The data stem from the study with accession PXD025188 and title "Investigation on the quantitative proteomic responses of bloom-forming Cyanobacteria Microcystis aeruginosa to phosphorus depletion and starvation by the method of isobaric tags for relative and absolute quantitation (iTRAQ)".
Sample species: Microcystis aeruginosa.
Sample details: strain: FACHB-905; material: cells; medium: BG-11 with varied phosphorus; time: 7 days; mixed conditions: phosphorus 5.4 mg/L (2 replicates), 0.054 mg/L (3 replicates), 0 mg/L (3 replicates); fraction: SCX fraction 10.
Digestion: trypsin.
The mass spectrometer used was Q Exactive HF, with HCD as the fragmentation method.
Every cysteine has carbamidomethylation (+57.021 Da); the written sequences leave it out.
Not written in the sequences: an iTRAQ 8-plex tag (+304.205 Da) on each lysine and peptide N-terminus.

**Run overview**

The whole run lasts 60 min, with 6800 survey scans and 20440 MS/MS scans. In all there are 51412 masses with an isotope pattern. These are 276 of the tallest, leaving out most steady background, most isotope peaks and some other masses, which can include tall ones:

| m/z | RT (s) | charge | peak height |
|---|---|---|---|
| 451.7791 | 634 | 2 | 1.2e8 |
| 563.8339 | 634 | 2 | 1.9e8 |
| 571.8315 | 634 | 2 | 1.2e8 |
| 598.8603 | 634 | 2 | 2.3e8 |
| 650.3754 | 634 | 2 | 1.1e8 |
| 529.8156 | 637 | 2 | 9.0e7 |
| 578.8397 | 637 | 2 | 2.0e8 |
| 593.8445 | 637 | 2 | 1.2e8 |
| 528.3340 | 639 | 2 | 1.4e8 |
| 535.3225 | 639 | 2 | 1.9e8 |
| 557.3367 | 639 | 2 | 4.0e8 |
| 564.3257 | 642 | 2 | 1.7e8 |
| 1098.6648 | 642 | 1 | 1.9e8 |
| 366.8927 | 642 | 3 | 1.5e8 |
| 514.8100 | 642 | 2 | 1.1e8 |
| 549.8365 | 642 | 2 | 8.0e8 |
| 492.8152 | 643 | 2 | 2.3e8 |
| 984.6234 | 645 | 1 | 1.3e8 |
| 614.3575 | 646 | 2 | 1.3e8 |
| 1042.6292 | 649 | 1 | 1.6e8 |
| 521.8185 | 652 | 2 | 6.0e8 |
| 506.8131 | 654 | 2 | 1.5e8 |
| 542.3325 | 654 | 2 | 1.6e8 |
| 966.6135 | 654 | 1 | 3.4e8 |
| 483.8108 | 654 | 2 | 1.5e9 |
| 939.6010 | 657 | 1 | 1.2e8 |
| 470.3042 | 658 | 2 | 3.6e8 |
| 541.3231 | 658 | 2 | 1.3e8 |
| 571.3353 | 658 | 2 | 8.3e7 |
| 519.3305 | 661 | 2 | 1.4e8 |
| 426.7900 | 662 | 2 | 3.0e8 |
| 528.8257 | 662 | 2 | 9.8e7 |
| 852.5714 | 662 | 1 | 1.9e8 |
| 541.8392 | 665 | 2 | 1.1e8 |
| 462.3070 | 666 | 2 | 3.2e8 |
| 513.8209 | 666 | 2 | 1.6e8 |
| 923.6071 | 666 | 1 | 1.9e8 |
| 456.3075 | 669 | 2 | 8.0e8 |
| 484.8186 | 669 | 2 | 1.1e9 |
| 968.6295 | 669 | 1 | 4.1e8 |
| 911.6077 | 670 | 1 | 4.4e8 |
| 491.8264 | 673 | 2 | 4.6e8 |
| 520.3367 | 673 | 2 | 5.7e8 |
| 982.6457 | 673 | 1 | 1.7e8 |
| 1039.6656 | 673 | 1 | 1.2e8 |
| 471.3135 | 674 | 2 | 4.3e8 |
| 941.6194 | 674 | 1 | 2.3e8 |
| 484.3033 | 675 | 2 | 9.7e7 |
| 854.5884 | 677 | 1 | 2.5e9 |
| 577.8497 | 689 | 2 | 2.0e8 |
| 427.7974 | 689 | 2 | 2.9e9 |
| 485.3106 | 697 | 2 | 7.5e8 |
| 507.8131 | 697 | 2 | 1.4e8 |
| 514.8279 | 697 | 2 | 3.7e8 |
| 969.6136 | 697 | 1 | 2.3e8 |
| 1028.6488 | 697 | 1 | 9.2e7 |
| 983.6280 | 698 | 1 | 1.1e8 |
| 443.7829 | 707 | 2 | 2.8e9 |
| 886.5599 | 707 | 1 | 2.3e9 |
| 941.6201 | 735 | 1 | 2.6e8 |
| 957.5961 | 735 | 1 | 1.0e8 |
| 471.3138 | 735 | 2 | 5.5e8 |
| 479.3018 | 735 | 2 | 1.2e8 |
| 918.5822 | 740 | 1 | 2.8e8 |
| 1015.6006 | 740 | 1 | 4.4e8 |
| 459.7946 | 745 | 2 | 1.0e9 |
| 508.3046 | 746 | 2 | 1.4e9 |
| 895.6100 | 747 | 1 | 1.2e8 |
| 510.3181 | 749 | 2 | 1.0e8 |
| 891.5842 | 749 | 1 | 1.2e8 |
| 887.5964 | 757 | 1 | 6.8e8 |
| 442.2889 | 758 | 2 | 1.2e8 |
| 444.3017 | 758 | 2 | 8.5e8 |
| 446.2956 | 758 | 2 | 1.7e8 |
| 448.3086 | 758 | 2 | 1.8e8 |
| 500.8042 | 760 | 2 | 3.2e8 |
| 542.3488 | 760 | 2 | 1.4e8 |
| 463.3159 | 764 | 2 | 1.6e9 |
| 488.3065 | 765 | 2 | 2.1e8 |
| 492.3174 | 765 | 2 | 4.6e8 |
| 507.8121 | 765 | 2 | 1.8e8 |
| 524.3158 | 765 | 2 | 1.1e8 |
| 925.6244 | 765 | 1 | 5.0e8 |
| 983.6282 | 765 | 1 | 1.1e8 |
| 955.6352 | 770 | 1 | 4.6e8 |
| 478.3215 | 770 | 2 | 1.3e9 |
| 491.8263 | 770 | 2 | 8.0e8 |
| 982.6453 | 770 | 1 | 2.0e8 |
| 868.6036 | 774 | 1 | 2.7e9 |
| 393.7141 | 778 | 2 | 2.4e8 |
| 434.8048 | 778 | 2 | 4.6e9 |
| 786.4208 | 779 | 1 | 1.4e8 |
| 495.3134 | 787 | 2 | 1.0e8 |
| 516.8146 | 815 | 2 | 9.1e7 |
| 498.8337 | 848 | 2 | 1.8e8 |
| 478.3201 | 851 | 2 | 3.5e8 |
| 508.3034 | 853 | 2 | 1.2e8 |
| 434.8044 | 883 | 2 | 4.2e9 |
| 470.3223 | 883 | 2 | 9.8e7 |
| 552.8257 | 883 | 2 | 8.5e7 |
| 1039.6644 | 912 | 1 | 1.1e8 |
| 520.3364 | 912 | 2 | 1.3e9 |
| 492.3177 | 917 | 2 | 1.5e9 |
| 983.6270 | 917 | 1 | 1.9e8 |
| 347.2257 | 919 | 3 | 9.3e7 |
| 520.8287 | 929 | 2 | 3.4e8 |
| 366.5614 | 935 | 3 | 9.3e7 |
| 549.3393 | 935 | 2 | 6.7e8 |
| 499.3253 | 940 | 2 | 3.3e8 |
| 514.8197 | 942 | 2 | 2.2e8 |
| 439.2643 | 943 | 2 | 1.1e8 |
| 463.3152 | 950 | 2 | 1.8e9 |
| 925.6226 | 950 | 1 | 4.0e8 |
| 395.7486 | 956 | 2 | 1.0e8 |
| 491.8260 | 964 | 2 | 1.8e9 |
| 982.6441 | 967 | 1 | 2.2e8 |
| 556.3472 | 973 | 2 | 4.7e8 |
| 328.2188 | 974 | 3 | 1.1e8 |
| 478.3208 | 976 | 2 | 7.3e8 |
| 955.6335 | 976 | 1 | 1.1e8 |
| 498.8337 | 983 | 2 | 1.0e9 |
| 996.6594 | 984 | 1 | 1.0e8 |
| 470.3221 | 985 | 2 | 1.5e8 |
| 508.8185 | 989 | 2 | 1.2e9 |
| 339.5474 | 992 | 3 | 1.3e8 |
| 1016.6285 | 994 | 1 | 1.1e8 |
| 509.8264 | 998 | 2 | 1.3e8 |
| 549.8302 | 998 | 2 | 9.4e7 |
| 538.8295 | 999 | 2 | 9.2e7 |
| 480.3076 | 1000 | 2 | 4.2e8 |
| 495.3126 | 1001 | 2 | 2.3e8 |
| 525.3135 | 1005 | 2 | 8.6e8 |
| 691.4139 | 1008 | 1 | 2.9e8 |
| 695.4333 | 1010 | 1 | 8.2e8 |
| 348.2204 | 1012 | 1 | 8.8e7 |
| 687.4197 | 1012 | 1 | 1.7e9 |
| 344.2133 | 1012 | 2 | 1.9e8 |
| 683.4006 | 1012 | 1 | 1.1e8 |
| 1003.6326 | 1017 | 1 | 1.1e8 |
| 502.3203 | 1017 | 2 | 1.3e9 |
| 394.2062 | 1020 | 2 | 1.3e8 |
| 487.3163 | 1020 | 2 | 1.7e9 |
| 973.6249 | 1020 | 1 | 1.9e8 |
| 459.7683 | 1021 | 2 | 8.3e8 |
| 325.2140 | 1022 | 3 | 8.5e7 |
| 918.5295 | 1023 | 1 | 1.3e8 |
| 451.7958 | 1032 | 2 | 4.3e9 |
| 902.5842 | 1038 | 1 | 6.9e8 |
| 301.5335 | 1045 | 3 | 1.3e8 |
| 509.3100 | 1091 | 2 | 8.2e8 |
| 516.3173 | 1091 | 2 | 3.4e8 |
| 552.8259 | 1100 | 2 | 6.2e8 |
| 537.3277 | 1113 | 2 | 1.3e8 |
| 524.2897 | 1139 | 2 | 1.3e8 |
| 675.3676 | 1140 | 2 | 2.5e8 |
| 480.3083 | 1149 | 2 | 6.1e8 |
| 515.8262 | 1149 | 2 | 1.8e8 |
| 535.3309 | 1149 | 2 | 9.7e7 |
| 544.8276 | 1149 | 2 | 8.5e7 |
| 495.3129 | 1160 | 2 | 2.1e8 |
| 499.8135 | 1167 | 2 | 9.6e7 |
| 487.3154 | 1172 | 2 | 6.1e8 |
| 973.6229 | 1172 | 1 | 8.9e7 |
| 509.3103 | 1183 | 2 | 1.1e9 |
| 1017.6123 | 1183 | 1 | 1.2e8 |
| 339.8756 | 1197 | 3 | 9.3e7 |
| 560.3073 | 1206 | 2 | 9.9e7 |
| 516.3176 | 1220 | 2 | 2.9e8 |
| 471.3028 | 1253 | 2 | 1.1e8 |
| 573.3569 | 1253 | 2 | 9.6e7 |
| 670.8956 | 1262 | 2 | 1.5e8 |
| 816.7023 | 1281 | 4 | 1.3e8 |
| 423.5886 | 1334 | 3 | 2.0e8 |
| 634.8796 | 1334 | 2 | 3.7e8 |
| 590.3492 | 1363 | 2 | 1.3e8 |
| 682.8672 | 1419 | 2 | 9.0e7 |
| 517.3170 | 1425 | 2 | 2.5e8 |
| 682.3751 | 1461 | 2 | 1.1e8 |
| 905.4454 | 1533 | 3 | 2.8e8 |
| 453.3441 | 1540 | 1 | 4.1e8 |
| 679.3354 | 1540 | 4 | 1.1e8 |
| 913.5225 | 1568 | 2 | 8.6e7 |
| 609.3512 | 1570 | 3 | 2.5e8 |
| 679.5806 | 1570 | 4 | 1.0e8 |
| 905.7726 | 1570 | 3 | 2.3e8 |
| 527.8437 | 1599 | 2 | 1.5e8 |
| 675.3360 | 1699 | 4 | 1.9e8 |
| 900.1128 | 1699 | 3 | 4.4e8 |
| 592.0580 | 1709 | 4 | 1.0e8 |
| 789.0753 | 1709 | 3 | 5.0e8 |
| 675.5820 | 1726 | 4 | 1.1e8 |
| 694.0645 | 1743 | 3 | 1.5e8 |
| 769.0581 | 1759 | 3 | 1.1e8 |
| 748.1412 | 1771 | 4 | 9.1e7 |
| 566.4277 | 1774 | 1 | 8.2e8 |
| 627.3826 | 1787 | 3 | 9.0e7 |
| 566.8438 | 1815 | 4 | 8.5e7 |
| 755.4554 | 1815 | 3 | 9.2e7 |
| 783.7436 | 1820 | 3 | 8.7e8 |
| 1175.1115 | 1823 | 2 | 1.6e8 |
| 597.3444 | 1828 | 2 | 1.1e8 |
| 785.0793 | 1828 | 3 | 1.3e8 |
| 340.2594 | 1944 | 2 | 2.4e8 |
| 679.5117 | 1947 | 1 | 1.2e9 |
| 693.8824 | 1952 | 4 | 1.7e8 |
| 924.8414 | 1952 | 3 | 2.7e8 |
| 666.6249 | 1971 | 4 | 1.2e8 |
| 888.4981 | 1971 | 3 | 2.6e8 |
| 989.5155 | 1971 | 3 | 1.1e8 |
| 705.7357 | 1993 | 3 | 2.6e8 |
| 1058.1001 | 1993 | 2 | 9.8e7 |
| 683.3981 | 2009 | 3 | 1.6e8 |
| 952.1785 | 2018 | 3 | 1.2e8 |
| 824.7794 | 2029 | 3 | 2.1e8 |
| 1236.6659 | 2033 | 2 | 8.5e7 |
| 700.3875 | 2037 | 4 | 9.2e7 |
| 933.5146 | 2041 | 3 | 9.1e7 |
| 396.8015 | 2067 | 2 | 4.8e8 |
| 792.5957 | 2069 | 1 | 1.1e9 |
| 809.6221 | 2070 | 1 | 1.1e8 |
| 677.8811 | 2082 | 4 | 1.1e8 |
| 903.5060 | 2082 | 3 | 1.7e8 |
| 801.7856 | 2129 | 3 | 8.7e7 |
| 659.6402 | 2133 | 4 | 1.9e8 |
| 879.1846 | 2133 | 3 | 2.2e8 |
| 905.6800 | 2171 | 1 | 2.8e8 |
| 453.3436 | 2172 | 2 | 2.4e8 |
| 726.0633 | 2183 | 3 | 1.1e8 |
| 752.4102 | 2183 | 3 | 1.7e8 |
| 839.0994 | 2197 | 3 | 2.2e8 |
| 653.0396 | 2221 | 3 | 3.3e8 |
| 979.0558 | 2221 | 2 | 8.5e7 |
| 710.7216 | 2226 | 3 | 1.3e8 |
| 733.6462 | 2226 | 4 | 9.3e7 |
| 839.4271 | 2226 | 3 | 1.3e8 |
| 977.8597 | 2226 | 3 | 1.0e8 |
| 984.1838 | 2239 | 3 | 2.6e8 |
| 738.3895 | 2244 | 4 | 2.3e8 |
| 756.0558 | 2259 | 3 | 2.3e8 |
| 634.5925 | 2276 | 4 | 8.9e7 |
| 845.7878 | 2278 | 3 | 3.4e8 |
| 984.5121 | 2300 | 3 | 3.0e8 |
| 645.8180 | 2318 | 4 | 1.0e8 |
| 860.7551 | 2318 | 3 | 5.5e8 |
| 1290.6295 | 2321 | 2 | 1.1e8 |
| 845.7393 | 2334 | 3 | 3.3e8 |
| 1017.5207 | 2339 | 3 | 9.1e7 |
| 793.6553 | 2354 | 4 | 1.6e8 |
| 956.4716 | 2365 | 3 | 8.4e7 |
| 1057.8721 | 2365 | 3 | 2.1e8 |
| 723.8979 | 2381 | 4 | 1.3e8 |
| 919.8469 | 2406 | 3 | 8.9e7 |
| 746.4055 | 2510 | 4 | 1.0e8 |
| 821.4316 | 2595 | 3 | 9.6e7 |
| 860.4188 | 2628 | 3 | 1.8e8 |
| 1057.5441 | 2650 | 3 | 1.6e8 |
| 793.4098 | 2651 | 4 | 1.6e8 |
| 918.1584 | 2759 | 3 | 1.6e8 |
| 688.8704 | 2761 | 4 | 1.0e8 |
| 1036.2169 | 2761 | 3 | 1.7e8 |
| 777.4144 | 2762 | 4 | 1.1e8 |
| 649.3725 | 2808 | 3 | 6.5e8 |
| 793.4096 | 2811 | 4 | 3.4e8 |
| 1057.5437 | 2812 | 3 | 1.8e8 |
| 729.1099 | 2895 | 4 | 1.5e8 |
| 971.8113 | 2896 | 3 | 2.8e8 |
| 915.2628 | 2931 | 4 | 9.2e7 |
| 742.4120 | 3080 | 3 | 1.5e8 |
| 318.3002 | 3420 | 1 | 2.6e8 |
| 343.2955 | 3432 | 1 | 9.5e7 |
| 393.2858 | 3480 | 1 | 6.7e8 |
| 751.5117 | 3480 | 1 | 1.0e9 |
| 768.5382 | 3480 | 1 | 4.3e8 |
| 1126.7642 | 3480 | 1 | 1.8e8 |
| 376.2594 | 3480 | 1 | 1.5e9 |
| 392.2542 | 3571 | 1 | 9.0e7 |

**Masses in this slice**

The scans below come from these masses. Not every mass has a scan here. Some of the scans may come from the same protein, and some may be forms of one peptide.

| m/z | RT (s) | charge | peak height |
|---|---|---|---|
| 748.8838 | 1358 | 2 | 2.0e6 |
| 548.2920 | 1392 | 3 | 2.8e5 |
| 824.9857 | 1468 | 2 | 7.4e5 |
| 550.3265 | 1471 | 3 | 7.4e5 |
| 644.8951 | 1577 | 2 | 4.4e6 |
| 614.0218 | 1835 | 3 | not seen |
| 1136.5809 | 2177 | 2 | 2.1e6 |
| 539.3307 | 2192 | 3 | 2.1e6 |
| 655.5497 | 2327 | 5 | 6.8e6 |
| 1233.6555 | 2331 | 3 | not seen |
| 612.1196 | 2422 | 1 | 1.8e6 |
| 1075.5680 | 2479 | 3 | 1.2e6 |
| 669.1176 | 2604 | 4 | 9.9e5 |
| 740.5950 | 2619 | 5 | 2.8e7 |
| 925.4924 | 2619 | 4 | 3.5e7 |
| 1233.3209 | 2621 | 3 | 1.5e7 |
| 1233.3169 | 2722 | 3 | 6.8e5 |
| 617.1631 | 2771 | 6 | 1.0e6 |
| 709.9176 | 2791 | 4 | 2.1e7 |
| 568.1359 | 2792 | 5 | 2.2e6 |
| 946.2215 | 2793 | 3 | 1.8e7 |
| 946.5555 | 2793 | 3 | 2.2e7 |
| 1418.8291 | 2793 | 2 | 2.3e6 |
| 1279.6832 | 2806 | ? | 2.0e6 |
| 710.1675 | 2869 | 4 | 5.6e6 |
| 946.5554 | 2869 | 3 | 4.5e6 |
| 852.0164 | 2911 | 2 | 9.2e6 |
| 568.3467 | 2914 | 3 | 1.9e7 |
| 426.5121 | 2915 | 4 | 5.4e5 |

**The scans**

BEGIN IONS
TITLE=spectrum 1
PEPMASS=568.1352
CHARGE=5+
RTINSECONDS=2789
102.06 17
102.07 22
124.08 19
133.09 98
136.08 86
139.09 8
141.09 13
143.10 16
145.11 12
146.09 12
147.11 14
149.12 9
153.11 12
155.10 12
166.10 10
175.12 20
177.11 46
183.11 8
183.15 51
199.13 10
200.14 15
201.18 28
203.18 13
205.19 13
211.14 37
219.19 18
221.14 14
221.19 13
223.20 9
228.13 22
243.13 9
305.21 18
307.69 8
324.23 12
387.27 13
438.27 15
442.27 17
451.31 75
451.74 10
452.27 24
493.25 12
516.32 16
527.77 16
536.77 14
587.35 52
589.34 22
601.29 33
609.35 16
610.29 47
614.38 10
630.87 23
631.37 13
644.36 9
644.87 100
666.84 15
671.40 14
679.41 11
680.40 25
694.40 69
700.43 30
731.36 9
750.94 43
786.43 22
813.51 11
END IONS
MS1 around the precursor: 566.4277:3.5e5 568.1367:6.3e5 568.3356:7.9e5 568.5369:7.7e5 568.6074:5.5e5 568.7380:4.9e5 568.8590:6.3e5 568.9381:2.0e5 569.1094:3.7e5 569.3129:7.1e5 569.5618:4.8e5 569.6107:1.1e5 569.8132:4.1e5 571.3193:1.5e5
Proposed peptides:
* FLNPIRDGAVLPILNLN(+0.98)GYK [0.90]
Assigned peaks: b9++ 644.87, imm Y 136.08, y1 451.31, b10++ 694.40, b11++ 750.94, GAV internal 228.13, y4 786.43, b8++ 609.35, LNPI internal 438.27, y3 671.40, LPI internal 324.23, b3 679.41, y2 614.38, y2++ 307.69

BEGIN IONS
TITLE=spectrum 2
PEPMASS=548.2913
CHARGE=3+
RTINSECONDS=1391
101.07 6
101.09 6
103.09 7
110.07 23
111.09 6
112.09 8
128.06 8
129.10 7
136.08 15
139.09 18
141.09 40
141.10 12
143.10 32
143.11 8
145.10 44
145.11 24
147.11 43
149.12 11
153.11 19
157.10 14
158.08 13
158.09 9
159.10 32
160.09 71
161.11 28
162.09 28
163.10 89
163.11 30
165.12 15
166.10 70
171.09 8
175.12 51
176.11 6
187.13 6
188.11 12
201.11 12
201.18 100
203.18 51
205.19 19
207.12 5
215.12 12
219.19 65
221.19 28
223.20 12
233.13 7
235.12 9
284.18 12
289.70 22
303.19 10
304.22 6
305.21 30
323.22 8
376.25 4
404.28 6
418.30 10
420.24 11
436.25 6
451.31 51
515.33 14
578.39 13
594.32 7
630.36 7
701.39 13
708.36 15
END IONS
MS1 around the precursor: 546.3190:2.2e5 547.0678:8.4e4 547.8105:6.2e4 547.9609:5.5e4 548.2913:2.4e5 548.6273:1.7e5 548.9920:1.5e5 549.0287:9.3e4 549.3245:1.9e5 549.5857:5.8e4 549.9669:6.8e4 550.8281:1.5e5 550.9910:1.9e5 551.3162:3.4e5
Proposed peptides:
* MSANPHAN(+0.98)GGLLR [0.80]
* something unlisted [0.20]
Assigned peaks: y1 175.12, imm H 110.07, b4 708.36, y5 515.33, y7 701.39, y1-NH3 158.09, imm R-NH3 112.09, y6 630.36, b3 594.32, b1 436.25

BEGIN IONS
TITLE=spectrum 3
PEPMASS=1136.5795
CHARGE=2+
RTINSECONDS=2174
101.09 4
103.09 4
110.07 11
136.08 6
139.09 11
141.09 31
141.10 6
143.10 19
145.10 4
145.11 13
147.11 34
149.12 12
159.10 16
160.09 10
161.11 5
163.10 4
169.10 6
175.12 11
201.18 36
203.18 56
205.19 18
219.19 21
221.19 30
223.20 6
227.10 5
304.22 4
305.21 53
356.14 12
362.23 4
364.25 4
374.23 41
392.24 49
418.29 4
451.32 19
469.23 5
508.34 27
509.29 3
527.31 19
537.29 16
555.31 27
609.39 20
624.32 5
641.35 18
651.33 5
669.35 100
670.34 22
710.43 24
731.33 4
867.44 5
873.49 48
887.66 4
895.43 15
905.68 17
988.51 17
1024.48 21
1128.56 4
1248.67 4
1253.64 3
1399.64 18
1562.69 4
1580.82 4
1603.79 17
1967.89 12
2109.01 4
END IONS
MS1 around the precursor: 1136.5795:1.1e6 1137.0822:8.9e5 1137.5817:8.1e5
Proposed peptides:
* SYNPEELFDYTTGK [0.99]
Assigned peaks: b3 669.35, b1 392.24, y5 873.49, b2 555.31, y2 508.34, y4 710.43, b6 1024.48, y3 609.39, a2 527.31, y1 451.32, a3 641.35, b9 1399.64, y11 1603.79, y6 988.51, b2-H2O 537.29, b5 895.43, PEE internal 356.14, imm Y 136.08, PE internal 227.10, a5 867.44, b3-H2O 651.33, y8 1248.67, b10 1562.69, a1 364.25

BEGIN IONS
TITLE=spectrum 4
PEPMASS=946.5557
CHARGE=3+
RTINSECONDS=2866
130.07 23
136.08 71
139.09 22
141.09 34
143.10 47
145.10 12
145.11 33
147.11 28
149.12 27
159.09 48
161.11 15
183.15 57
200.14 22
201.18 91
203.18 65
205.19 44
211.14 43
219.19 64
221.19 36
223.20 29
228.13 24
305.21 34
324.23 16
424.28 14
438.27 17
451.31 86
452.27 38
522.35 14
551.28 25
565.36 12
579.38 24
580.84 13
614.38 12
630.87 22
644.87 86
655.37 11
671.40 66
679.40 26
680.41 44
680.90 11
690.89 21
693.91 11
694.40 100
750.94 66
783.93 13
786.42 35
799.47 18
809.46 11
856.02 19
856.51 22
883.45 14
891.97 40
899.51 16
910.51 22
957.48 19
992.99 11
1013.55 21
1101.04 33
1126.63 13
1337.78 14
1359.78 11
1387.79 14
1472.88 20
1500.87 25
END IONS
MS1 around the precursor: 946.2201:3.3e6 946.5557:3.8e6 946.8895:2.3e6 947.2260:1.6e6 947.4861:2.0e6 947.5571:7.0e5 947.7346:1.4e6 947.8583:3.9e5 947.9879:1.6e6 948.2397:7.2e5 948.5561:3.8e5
Proposed peptides:
* FLNPIRDGAVLPILNLN(+0.98)GYK picked at isotope +1 [0.90]
Assigned peaks: b10++ 694.40, y1 451.31, b9++ 644.87, imm Y 136.08, b11++ 750.94, y3 671.40, b3 isotope 680.41, b1 452.27, y4 786.42, b3 679.40, b11 1500.87, GAV internal 228.13, b13++ isotope 856.51, y6 1013.55, a11 1472.88, b13++ 856.02, b12++ 799.47, LNPI internal 438.27, y5 899.51, LPI internal 324.23, a1 424.28, b10 1387.79, b7++ 580.84, y7 1126.63, b2 565.36, y2 614.38

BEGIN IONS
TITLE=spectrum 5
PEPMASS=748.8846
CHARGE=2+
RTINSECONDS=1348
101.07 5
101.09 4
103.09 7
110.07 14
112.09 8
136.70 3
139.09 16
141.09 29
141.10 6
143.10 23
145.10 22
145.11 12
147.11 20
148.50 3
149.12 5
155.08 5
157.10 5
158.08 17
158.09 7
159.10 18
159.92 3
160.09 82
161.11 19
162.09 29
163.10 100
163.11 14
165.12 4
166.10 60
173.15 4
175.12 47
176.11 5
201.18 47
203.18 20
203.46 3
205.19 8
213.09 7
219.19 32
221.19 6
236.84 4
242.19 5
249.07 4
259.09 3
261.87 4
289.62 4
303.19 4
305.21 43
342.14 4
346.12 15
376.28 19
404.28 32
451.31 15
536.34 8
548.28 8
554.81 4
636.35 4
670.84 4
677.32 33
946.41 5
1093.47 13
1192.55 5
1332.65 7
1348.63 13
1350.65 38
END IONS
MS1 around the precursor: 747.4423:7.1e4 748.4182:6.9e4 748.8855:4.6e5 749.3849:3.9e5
Proposed peptides:
* VFGPDETASNR [0.98]
Assigned peaks: y1 175.12, y6 677.32, b1 404.28, a1 376.28, y10 1093.47, imm R-NH3 112.09, y5 548.28, y1-NH3 158.09, y9 946.41

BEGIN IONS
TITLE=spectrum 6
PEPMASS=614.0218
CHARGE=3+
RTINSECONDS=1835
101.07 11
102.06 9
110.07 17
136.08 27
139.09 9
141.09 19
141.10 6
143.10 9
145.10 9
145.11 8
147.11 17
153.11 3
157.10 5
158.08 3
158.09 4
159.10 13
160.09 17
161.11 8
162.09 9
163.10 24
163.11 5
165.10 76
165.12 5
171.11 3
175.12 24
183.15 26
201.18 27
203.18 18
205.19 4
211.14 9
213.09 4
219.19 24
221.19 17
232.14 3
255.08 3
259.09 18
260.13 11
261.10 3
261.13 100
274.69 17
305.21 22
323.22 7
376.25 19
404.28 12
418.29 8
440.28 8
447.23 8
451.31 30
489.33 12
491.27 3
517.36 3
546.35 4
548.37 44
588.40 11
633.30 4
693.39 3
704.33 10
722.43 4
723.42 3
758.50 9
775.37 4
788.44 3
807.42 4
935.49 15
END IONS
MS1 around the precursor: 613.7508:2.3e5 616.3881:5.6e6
Proposed peptides:
* AIGCTAGFPLPK [0.99]
Assigned peaks: y2 548.37, y1 451.31, cleaved tag 305.21, b1 376.25, y2++ 274.69, b7 935.49, b2 489.33, y4 758.50, b3 546.35, b5 807.42

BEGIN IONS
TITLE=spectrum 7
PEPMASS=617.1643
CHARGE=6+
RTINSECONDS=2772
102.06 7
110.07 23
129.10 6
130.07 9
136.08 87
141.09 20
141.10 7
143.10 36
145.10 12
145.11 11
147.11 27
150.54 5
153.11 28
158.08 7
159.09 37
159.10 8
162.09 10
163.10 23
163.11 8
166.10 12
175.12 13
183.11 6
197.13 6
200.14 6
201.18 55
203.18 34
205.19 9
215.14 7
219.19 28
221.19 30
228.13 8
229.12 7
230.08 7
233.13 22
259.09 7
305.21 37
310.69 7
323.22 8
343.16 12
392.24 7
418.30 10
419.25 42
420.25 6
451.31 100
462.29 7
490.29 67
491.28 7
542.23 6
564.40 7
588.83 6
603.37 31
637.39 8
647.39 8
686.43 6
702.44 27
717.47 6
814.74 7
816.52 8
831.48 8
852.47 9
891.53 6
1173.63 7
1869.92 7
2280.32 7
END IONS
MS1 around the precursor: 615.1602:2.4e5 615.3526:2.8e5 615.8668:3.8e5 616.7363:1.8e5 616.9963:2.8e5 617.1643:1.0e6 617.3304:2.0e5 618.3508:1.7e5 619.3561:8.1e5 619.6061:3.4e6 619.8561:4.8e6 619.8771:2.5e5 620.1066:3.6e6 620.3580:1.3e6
Proposed peptides:
* NAIIDNLDYAFTN(+0.98)GIDKDEITNWK picked at isotope +1 [0.80]
* NAIIDNLDYAFTNGIDKDEITNWK picked at isotope +2 [0.10]
Assigned peaks (best match): y1 451.31, imm Y 136.08, b2 490.29, b1 419.25, cleaved tag 305.21, imm W 159.09, b3 603.37, IDN internal 343.16, y4 852.47, y2 637.39, b5 831.48, imm E 102.06, y2-NH3++ 310.69, a2 462.29, b8 1173.63

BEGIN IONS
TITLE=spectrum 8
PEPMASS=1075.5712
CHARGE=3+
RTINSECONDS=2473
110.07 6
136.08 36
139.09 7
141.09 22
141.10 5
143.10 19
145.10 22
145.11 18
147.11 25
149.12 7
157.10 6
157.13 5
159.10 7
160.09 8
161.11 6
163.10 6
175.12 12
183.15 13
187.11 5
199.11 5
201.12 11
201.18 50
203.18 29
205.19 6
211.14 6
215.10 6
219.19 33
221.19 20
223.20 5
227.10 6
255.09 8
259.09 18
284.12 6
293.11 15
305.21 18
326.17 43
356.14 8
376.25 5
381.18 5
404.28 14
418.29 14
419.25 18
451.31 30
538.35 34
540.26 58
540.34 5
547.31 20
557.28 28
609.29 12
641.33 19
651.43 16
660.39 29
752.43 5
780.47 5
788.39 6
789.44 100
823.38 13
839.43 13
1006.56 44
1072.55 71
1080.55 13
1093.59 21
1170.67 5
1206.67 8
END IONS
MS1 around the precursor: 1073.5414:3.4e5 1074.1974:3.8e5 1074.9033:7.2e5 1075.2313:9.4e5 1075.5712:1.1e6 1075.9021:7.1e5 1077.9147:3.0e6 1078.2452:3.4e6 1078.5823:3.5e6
Proposed peptides:
* NQIEPGEPLDVDIYELSPEELSK picked at isotope +2 [0.99]
Assigned peaks: b4 789.44, b7 1072.55, PLDVD internal 540.26, y6 1006.56, PLD internal 326.17, imm Y 136.08, y2 538.35, y1 451.31, b3 660.39, y7 1093.59, b2 547.31, cleaved tag 305.21, b1 419.25, y3 651.43, PEE internal 356.14, y8 1206.67, EPG internal 284.12, PGEP internal 381.18, y4 780.47

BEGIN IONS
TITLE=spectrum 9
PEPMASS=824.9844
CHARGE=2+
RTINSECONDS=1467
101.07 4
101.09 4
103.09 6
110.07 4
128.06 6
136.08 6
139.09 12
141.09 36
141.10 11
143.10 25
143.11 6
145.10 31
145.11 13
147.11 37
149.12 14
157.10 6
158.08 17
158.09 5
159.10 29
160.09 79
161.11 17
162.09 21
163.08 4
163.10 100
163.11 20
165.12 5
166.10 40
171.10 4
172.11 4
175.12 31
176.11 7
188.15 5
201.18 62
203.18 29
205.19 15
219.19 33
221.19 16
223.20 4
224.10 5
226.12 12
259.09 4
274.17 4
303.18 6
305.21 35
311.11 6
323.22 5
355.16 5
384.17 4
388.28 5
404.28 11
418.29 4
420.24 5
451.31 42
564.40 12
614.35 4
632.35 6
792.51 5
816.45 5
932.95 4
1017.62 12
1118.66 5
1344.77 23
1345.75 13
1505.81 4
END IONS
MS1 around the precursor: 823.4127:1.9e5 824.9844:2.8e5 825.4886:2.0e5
Proposed peptides:
* PETPQEVLK [0.90]
Assigned peaks: y1 451.31, y2 564.40, y6 1017.62, b3 632.35, y7 1118.66, y4 792.51, imm Q 101.07

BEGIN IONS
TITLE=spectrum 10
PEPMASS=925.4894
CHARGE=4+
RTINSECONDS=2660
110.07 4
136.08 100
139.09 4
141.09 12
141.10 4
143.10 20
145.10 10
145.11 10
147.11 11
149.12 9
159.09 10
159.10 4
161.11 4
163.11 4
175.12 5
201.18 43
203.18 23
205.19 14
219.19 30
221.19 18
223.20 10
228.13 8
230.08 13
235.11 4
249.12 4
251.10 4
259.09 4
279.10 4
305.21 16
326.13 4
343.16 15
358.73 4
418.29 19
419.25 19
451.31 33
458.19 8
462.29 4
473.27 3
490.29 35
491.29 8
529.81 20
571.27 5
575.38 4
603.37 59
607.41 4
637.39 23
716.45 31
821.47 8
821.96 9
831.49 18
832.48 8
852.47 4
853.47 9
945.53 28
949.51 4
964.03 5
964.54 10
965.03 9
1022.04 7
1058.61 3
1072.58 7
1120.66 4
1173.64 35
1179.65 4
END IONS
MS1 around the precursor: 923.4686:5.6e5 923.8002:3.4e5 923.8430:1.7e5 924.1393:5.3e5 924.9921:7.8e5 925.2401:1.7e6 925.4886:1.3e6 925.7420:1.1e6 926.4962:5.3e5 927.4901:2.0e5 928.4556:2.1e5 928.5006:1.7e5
Proposed peptides:
* NAIIDNLDYAFTN(+0.98)GIDKDEITNWK picked at isotope +2 [0.80]
* NAIIDNLDYAFTNGIDKDEITNWK picked at isotope +3 [0.05]
* something unlisted [0.15]
Assigned peaks (best match): imm Y 136.08, b3 603.37, b2 490.29, b8 1173.64, y1 451.31, b4 716.45, b6 945.53, y2 637.39, b1 419.25, b5 831.49, cleaved tag 305.21, IDN internal 343.16, DN internal 230.08, imm W 159.09, y4 isotope 853.47, NL internal 228.13, y8++ 821.47, y11++ 964.03, DY-CO internal 251.10, y4 852.47, DY internal 279.10, YA internal 235.11, a2 462.29, FT internal 249.12, a3 575.38, b7 1058.61, b2-NH3 473.27

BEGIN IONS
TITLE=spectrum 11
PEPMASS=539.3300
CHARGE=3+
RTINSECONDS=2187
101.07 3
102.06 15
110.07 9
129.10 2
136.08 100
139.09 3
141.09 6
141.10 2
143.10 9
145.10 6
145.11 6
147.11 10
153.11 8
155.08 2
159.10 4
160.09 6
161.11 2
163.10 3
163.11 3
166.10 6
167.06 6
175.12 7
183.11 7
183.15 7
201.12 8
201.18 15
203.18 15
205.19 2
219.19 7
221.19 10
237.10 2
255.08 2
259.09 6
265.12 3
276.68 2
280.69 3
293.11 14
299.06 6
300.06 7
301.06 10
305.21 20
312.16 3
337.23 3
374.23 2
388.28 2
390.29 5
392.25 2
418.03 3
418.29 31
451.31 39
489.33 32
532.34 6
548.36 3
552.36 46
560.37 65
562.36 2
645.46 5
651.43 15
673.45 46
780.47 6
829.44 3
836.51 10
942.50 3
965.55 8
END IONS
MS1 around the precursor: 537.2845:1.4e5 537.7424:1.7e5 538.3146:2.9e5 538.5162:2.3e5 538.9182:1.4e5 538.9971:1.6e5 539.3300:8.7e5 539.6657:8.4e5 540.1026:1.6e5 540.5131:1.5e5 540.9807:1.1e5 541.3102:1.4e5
Proposed peptides:
* LAALYEVTK [0.99]
Assigned peaks: imm Y 136.08, b3 560.37, b4 673.45, y2 552.36, y1 451.31, b2 489.33, b1 418.29, cleaved tag 305.21, imm E 102.06, y3 651.43, YE internal 293.11, b5 836.51, b6 965.55, VT internal 201.12, VT-H2O internal 183.11, y4 780.47, a1 390.29, a4 645.46, YE-CO internal 265.12, y2++ 276.68

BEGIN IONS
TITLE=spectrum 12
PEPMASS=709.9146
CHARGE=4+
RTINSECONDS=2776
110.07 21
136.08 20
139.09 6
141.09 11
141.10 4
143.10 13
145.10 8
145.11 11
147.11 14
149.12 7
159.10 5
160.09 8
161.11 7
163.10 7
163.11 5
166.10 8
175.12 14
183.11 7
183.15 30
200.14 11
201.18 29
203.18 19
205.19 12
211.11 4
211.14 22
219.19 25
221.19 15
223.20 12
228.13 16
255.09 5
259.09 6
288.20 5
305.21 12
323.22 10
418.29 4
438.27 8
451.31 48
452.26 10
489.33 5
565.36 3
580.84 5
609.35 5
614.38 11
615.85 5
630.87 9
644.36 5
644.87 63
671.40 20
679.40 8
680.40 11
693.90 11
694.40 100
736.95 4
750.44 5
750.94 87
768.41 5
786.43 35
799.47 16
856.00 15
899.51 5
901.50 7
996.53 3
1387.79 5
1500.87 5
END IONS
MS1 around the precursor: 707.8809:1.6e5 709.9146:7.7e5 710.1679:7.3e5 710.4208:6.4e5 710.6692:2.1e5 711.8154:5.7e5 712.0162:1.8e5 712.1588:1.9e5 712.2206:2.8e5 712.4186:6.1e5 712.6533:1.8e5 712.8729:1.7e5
Same neutral mass as scan 1, in a different charge state and at about the same time. Shared peaks include that scan's b8++, b9++, b10++, b11++, y1, y2, y3 and y4.
Proposed peptides:
* FLNPIRDGAVLPILNLN(+0.98)GYK [0.98]
Assigned peaks: b10++ 694.40, b11++ 750.94, b9++ 644.87, y1 451.31, y4 786.43, PI-CO internal 183.15, PI internal 211.14, y3 671.40, imm Y 136.08, LN internal 228.13, b12++ 799.47, b13++ 856.00, cleaved tag 305.21, LN-CO internal 200.14, y2 614.38, b3 679.40, LNPI internal 438.27, b10 1387.79, b11 1500.87, b8++ 609.35, y5 899.51, b7++ 580.84, y6-NH3 996.53, b2 565.36

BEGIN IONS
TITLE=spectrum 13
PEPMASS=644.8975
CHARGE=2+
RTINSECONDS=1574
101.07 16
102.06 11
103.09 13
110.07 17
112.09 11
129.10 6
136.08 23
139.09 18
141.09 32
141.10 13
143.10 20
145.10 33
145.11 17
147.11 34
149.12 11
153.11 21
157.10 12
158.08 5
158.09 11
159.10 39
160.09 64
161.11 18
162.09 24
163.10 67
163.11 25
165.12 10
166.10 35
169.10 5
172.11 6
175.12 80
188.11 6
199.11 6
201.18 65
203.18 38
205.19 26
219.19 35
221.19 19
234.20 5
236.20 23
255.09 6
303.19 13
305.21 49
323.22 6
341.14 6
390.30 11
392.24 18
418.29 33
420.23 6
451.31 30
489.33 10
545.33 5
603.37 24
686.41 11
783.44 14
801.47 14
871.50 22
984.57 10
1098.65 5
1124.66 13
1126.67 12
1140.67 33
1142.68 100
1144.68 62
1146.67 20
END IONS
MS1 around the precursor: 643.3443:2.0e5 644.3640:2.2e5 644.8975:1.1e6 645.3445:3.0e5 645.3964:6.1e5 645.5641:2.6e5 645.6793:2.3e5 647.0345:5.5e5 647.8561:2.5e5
Proposed peptides:
* IANPTILSR [0.98]
Assigned peaks: y1 175.12, cleaved tag 305.21, b1 418.29, b3 603.37, b5 801.47, y1-NH3 158.09, a1 390.30, y6 686.41, imm R-NH3 112.09, b2 489.33

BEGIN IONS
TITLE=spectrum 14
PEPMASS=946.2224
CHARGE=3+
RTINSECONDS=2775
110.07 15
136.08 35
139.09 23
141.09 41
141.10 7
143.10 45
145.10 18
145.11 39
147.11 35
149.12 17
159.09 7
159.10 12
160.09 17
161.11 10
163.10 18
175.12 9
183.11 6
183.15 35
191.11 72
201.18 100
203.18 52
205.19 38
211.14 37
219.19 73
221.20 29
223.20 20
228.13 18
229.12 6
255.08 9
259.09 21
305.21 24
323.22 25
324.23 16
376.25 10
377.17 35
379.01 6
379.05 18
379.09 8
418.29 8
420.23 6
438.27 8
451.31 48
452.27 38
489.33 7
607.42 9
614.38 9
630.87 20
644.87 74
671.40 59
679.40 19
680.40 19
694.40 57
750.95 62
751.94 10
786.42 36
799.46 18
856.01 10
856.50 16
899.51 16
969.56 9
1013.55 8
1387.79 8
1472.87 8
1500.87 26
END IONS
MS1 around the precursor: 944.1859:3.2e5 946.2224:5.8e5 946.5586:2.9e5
Same neutral mass as scan 1, in a different charge state and at about the same time. The peaks in common include that scan's b3, b9++, b10++, b11++, y1, y2, y3 and y4.
Proposed peptides:
* FLNPIRDGAVLPILNLN(+0.98)GYK [0.99]
Assigned peaks: b9++ 644.87, b11++ 750.95, y3 671.40, b10++ 694.40, y1 451.31, b1 452.27, y4 786.42, imm Y 136.08, b11 1500.87, b3 679.40, b12++ 799.46, GAV internal 228.13, y5 899.51, LPI internal 324.23, b13++ 856.01, y2 614.38, b15++ 969.56, y6 1013.55, b10 1387.79, a11 1472.87, LNPI internal 438.27

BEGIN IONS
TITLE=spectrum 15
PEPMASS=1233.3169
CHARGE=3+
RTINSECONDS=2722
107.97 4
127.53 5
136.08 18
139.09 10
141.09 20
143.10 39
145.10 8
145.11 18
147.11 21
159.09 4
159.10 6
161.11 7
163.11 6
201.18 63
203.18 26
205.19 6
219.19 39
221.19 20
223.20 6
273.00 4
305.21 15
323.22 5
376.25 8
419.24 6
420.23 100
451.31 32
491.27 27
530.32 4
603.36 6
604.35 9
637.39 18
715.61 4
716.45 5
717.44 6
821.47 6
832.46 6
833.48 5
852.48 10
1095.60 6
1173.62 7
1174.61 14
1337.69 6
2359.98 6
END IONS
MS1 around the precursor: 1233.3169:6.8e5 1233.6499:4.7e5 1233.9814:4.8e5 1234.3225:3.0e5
Proposed peptides:
* N(+0.98)AIIDNLDYAFTN(+0.98)GIDKDEITNWK [0.65]
* N(+0.98)AIIDNLDYAFTNGIDKDEITNWK picked at isotope +1 [0.20]
Assigned peaks (best match): b1 420.23, y1 451.31, b2 491.27, imm Y 136.08, y2 637.39, b8 1174.61, y4 852.48, b3 604.35, b4 717.44, b5 832.46, y8++ 821.47, imm W 159.09

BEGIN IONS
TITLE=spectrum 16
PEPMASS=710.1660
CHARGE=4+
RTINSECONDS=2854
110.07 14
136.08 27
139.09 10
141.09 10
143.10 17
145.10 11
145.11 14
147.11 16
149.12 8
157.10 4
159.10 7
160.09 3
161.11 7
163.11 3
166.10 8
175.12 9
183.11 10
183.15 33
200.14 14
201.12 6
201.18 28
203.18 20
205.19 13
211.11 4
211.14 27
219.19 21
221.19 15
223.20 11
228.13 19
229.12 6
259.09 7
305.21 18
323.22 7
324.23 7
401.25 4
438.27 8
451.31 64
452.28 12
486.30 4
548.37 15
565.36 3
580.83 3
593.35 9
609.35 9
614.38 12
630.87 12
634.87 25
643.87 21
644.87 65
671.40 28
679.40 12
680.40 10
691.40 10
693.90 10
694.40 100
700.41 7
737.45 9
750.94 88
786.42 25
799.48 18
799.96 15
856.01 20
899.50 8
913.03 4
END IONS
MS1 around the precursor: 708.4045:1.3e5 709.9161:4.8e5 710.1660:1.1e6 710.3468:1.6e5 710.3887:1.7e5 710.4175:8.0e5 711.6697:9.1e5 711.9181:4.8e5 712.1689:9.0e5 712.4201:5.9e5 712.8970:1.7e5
Proposed peptides:
* FLNPIRDGAVLPILNLN(+0.98)GYK picked at isotope +1 [0.65]
* FLNPIRDGAVLPILN(+0.98)LN(+0.98)GYK [0.25]
Assigned peaks (best match): b10++ 694.40, b11++ 750.94, b9++ 644.87, y1 451.31, PI-CO internal 183.15, y3 671.40, PI internal 211.14, imm Y 136.08, y4 786.42, b13++ 856.01, LN internal 228.13, b12++ 799.48, cleaved tag 305.21, LN-CO internal 200.14, b1 452.28, b3 679.40, y2 614.38, b8++ 609.35, y5 899.50, LNPI internal 438.27, LPI internal 324.23, LN(+0.98) internal 229.12, LN(+0.98)-CO internal 201.12, b2 565.36, b7++ 580.83

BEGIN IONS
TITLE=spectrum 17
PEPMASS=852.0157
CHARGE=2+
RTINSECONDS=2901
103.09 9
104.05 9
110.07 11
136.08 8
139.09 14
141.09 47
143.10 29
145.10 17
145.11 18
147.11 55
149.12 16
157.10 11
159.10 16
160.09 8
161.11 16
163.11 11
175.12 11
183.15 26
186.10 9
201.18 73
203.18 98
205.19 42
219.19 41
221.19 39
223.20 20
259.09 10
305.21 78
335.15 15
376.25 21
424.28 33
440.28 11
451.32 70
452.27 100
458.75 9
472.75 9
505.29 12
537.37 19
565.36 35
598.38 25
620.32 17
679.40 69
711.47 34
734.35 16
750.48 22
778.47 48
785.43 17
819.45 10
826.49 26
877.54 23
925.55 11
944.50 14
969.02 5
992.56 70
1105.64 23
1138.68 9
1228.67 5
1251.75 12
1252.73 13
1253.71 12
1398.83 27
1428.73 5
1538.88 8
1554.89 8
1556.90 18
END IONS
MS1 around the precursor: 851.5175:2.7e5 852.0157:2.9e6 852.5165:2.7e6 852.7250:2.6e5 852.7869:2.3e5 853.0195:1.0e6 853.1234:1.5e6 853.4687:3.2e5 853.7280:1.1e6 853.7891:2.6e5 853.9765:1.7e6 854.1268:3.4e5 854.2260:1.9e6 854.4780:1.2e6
Proposed peptides:
* FINVVDLFK [0.99]
Assigned peaks: b1 452.27, cleaved tag 305.21, b6 992.56, y1 451.32, b3 679.40, b4 778.47, b2 565.36, y3 711.47, a1 424.28, y4 826.49, y2 598.38, b5 877.54, b7 1105.64, a2 537.37, b8 1252.73, y8 1251.75, y5 925.55, y7 1138.68

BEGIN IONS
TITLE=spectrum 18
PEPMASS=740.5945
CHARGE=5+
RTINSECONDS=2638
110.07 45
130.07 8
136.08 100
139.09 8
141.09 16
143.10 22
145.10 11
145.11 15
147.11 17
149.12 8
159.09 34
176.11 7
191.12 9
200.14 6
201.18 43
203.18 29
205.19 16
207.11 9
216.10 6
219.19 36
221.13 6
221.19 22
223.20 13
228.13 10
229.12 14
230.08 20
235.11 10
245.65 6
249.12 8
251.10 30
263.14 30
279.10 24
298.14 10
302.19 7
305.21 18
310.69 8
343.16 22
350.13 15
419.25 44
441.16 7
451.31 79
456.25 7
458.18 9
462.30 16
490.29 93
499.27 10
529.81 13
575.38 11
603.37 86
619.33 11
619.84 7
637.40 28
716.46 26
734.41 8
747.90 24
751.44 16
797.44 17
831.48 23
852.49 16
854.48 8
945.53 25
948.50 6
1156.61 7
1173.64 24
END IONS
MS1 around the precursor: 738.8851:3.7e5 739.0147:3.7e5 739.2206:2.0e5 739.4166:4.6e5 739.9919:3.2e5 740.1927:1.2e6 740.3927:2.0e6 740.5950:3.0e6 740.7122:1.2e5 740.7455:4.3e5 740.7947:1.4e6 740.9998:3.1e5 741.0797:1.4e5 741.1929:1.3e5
Proposed peptides:
* NAIIDNLDYAFTN(+0.98)GIDKDEITNWK picked at isotope +2 [0.85]
* NAIIDNLDYAFTNGIDKDEITNWK picked at isotope +3 [0.05]
Assigned peaks (best match): imm Y 136.08, b2 490.29, b3 603.37, y1 451.31, b1 419.25, imm W 159.09, DY-CO internal 251.10, y2 637.40, b4 716.46, b6 945.53, DY internal 279.10, b8 1173.64, b5 831.48, IDN internal 343.16, DN internal 230.08, y4 852.49, a2 462.30, y3 751.44, DYA internal 350.13, ID internal 229.12, a3 575.38, YA internal 235.11, NL internal 228.13, YA-CO internal 207.11, DNLD internal 458.18, FT internal 249.12, y2-NH3++ 310.69, y3-NH3 734.41, b8-NH3 1156.61, FT-CO internal 221.13, NL-CO internal 200.14, TN internal 216.10

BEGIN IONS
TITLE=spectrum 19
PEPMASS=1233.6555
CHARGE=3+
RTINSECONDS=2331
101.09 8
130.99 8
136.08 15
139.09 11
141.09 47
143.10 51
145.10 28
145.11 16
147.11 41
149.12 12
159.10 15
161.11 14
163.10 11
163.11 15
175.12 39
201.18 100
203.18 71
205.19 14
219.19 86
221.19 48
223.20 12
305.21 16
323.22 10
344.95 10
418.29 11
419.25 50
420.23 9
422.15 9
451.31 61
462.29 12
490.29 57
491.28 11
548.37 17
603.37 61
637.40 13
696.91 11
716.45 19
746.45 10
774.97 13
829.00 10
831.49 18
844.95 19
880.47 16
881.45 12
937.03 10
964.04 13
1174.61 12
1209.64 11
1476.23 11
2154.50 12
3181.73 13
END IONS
Proposed peptides:
* NAIIDN(+0.98)LDYAFTNGIDKDEITNWK picked at isotope +2 [0.65]
* NAIIDNLDYAFTN(+0.98)GIDKDEITNWK picked at isotope +2 [0.20]
Assigned peaks (best match): y1 451.31, b3 603.37, b2 490.29, b1 419.25, b4 716.45, b5 831.49, cleaved tag 305.21, imm Y 136.08, y11++ 964.04, y2 637.40, b8 1174.61, a2 462.29, y7 1209.64

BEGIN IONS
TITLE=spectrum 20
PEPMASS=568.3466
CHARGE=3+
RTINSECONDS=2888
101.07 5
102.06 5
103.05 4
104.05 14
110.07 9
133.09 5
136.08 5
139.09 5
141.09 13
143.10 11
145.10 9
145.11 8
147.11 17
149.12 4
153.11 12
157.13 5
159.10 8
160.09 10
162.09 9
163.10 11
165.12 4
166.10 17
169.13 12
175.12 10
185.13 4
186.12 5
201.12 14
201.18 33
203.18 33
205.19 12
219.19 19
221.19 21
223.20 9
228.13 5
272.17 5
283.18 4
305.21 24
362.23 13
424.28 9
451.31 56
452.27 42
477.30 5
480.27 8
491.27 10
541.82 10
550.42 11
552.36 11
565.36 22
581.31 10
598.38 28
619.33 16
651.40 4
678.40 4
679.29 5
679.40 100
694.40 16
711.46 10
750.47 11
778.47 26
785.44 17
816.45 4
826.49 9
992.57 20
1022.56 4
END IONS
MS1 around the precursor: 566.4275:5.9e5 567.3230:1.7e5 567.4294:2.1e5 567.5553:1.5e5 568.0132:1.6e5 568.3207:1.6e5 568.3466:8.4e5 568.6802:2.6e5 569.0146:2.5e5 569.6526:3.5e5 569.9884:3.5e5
Same neutral mass as scan 17, at another charge and at about the same time. Recurring here: scan 17's b2, b3, b4, b6, y1, y2, y3 and y4.
Proposed peptides:
* FINVVDLFK [0.99]
Assigned peaks: b3 679.40, y1 451.31, b1 452.27, y2 598.38, b4 778.47, b2 565.36, b6 992.57, a4 750.47, y3 711.46, y4 826.49, a1 424.28, a3 651.40

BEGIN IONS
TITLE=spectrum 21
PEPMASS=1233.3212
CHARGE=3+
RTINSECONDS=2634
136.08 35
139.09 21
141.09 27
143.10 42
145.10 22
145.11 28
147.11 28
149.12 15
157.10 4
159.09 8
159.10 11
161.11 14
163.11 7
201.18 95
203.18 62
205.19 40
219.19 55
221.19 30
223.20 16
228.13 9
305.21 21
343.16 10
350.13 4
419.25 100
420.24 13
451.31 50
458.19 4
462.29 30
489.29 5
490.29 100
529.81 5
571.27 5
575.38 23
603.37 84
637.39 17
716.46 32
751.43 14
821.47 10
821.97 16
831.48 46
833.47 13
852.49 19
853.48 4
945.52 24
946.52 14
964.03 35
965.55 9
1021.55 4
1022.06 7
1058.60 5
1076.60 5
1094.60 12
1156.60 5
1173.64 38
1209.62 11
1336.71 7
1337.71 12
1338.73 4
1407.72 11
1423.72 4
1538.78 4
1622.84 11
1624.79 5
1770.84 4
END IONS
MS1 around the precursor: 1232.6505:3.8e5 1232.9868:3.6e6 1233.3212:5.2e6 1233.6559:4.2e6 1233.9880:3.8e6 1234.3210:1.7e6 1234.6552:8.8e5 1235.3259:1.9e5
Proposed peptides:
* NAIIDNLDYAFTN(+0.98)GIDKDEITNWK picked at isotope +1 [0.90]
Assigned peaks: b2 490.29, b1 419.25, b3 603.37, y1 451.31, b5 831.48, b8 1173.64, imm Y 136.08, y11++ 964.03, b4 716.46, a2 462.29, b6 945.52, a3 575.38, cleaved tag 305.21, y4 852.49, y2 637.39, y8++ isotope 821.97, y3 751.43, y6 1094.60, b9 isotope 1337.71, b10 1407.72, y7 1209.62, IDN internal 343.16, y8++ 821.47, y5 965.55, NL internal 228.13, imm W 159.09, b9 1336.71, y12++ isotope 1022.06, b8-NH3 1156.60, b7 1058.60, y6-H2O 1076.60, DYA internal 350.13, DNLD internal 458.19, y21-H2O++ 1538.78, y12++ 1021.55

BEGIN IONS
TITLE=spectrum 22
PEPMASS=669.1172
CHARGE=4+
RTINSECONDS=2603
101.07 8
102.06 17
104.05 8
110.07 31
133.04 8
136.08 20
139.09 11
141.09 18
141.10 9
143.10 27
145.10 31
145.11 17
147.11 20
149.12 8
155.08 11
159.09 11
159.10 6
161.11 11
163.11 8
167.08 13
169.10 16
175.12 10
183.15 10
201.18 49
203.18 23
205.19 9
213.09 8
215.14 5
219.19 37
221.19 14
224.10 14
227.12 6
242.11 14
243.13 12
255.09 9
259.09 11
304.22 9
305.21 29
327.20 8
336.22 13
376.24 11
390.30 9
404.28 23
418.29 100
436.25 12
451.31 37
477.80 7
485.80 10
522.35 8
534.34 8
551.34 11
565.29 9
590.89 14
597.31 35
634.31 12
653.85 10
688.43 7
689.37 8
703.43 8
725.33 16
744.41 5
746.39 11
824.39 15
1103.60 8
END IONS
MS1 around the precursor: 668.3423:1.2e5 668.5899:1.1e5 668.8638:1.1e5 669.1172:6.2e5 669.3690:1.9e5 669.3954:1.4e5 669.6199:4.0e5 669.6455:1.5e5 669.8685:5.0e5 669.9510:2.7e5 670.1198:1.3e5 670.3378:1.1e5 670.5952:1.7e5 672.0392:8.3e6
Proposed peptides:
* IPSTPGSLEAALESLEKDHA [0.45]
* something unlisted [0.55]
Assigned peaks: b1 418.29, imm H 110.07, imm E 102.06, a1 390.30, y7 1103.60, b4 703.43, y2 227.12, y11++ 744.41

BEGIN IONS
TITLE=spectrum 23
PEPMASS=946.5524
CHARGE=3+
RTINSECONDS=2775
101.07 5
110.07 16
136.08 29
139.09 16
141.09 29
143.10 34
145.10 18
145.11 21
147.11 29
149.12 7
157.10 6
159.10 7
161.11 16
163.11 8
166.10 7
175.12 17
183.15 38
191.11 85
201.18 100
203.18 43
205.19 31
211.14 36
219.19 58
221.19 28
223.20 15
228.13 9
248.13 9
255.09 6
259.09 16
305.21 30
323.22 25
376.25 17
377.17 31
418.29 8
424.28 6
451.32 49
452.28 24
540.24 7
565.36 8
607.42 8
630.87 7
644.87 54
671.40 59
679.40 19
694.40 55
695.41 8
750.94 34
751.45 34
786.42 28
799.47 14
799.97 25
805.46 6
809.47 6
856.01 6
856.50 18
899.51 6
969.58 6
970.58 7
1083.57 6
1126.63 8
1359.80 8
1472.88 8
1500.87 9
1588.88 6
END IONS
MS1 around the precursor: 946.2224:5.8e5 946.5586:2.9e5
Proposed peptides:
* FLNPIRDGAVLPILNLN(+0.98)GYK picked at isotope +1 [0.90]
Assigned peaks: y3 671.40, b10++ 694.40, b9++ 644.87, y1 451.32, b11++ isotope 751.45, b11++ 750.94, cleaved tag 305.21, imm Y 136.08, y4 786.42, b12++ isotope 799.97, b1 452.28, b3 679.40, b13++ isotope 856.50, b12++ 799.47, b11 1500.87, GAV internal 228.13, b2 565.36, y7 1126.63, a11 1472.88, y5 899.51, b15++ 969.58, b13++ 856.01, a1 424.28

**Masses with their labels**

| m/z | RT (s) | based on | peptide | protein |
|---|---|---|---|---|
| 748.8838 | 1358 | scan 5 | VFGPDETASNR | Probable phosphoketolase (B0JMM4) |
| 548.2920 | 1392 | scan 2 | MSANPHAN(+0.98)GGLLR (uncertain) | Probable phosphoketolase (B0JMM4), if the peptide is right |
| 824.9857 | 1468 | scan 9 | PETPQEVLK | glnA |
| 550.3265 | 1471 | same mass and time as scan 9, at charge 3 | PETPQEVLK | glnA |
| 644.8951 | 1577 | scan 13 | IANPTILSR | Probable phosphoketolase (B0JMM4) |
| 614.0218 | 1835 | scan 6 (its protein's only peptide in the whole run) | AIGCTAGFPLPK | Zn-dependent hydrolase (B0JH02) (rests on one peptide) |
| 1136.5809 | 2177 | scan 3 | SYNPEELFDYTTGK | Probable phosphoketolase (B0JMM4) |
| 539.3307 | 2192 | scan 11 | LAALYEVTK | Probable phosphoketolase (B0JMM4) |
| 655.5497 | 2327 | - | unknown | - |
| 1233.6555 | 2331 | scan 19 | NAIIDN(+0.98)LDYAFTNGIDKDEITNWK picked at isotope +2 (uncertain) | Probable phosphoketolase (B0JMM4) |
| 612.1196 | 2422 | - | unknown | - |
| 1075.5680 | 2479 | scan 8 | NQIEPGEPLDVDIYELSPEELSK picked at isotope +2 | glnA |
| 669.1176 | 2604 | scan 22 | IPSTPGSLEAALESLEKDHA (only a guess) | glnA, if the peptide is right |
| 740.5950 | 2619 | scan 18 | NAIIDNLDYAFTN(+0.98)GIDKDEITNWK picked at isotope +2 | Probable phosphoketolase (B0JMM4) |
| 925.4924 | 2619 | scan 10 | NAIIDNLDYAFTN(+0.98)GIDKDEITNWK picked at isotope +2 (uncertain) | Probable phosphoketolase (B0JMM4) |
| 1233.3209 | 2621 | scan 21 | NAIIDNLDYAFTN(+0.98)GIDKDEITNWK picked at isotope +1 | Probable phosphoketolase (B0JMM4) |
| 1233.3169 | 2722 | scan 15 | N(+0.98)AIIDNLDYAFTN(+0.98)GIDKDEITNWK (uncertain) | Probable phosphoketolase (B0JMM4) |
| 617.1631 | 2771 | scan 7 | NAIIDNLDYAFTN(+0.98)GIDKDEITNWK picked at isotope +1 (uncertain) | Probable phosphoketolase (B0JMM4) |
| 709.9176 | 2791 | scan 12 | FLNPIRDGAVLPILNLN(+0.98)GYK | Probable phosphoketolase (B0JMM4) |
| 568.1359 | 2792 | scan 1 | FLNPIRDGAVLPILNLN(+0.98)GYK | Probable phosphoketolase (B0JMM4) |
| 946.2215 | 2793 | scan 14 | FLNPIRDGAVLPILNLN(+0.98)GYK | Probable phosphoketolase (B0JMM4) |
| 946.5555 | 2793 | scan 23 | FLNPIRDGAVLPILNLN(+0.98)GYK picked at isotope +1 | Probable phosphoketolase (B0JMM4) |
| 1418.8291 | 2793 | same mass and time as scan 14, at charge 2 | FLNPIRDGAVLPILNLN(+0.98)GYK | Probable phosphoketolase (B0JMM4) |
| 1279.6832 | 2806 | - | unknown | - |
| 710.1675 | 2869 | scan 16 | FLNPIRDGAVLPILNLN(+0.98)GYK picked at isotope +1 (uncertain) | Probable phosphoketolase (B0JMM4) |
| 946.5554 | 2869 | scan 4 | FLNPIRDGAVLPILNLN(+0.98)GYK picked at isotope +1 | Probable phosphoketolase (B0JMM4) |
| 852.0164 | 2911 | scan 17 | FINVVDLFK | Probable phosphoketolase (B0JMM4) |
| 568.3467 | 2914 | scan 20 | FINVVDLFK | Probable phosphoketolase (B0JMM4) |
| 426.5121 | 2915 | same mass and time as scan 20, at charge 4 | FINVVDLFK | Probable phosphoketolase (B0JMM4) |

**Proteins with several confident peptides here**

- Scans 1, 3, 4, 5, 7, 10, 11, 12, 13, 14, 15, 16, 17, 18, 19, 20, 21 and 23: 7 peptides of Probable phosphoketolase (MAE_34870, B0JMM4). These scans cover residues 197-225, 341-354, 428-447, 670-678 and 780-803 of its 806 residues. Scan 2 may belong here too.
- Scans 8 and 9: 2 peptides of Glutamine synthetase (glnA, B0JXC2). These scans cover residues 2-10 and 388-410 of its 473 residues. Scan 22 may belong here too.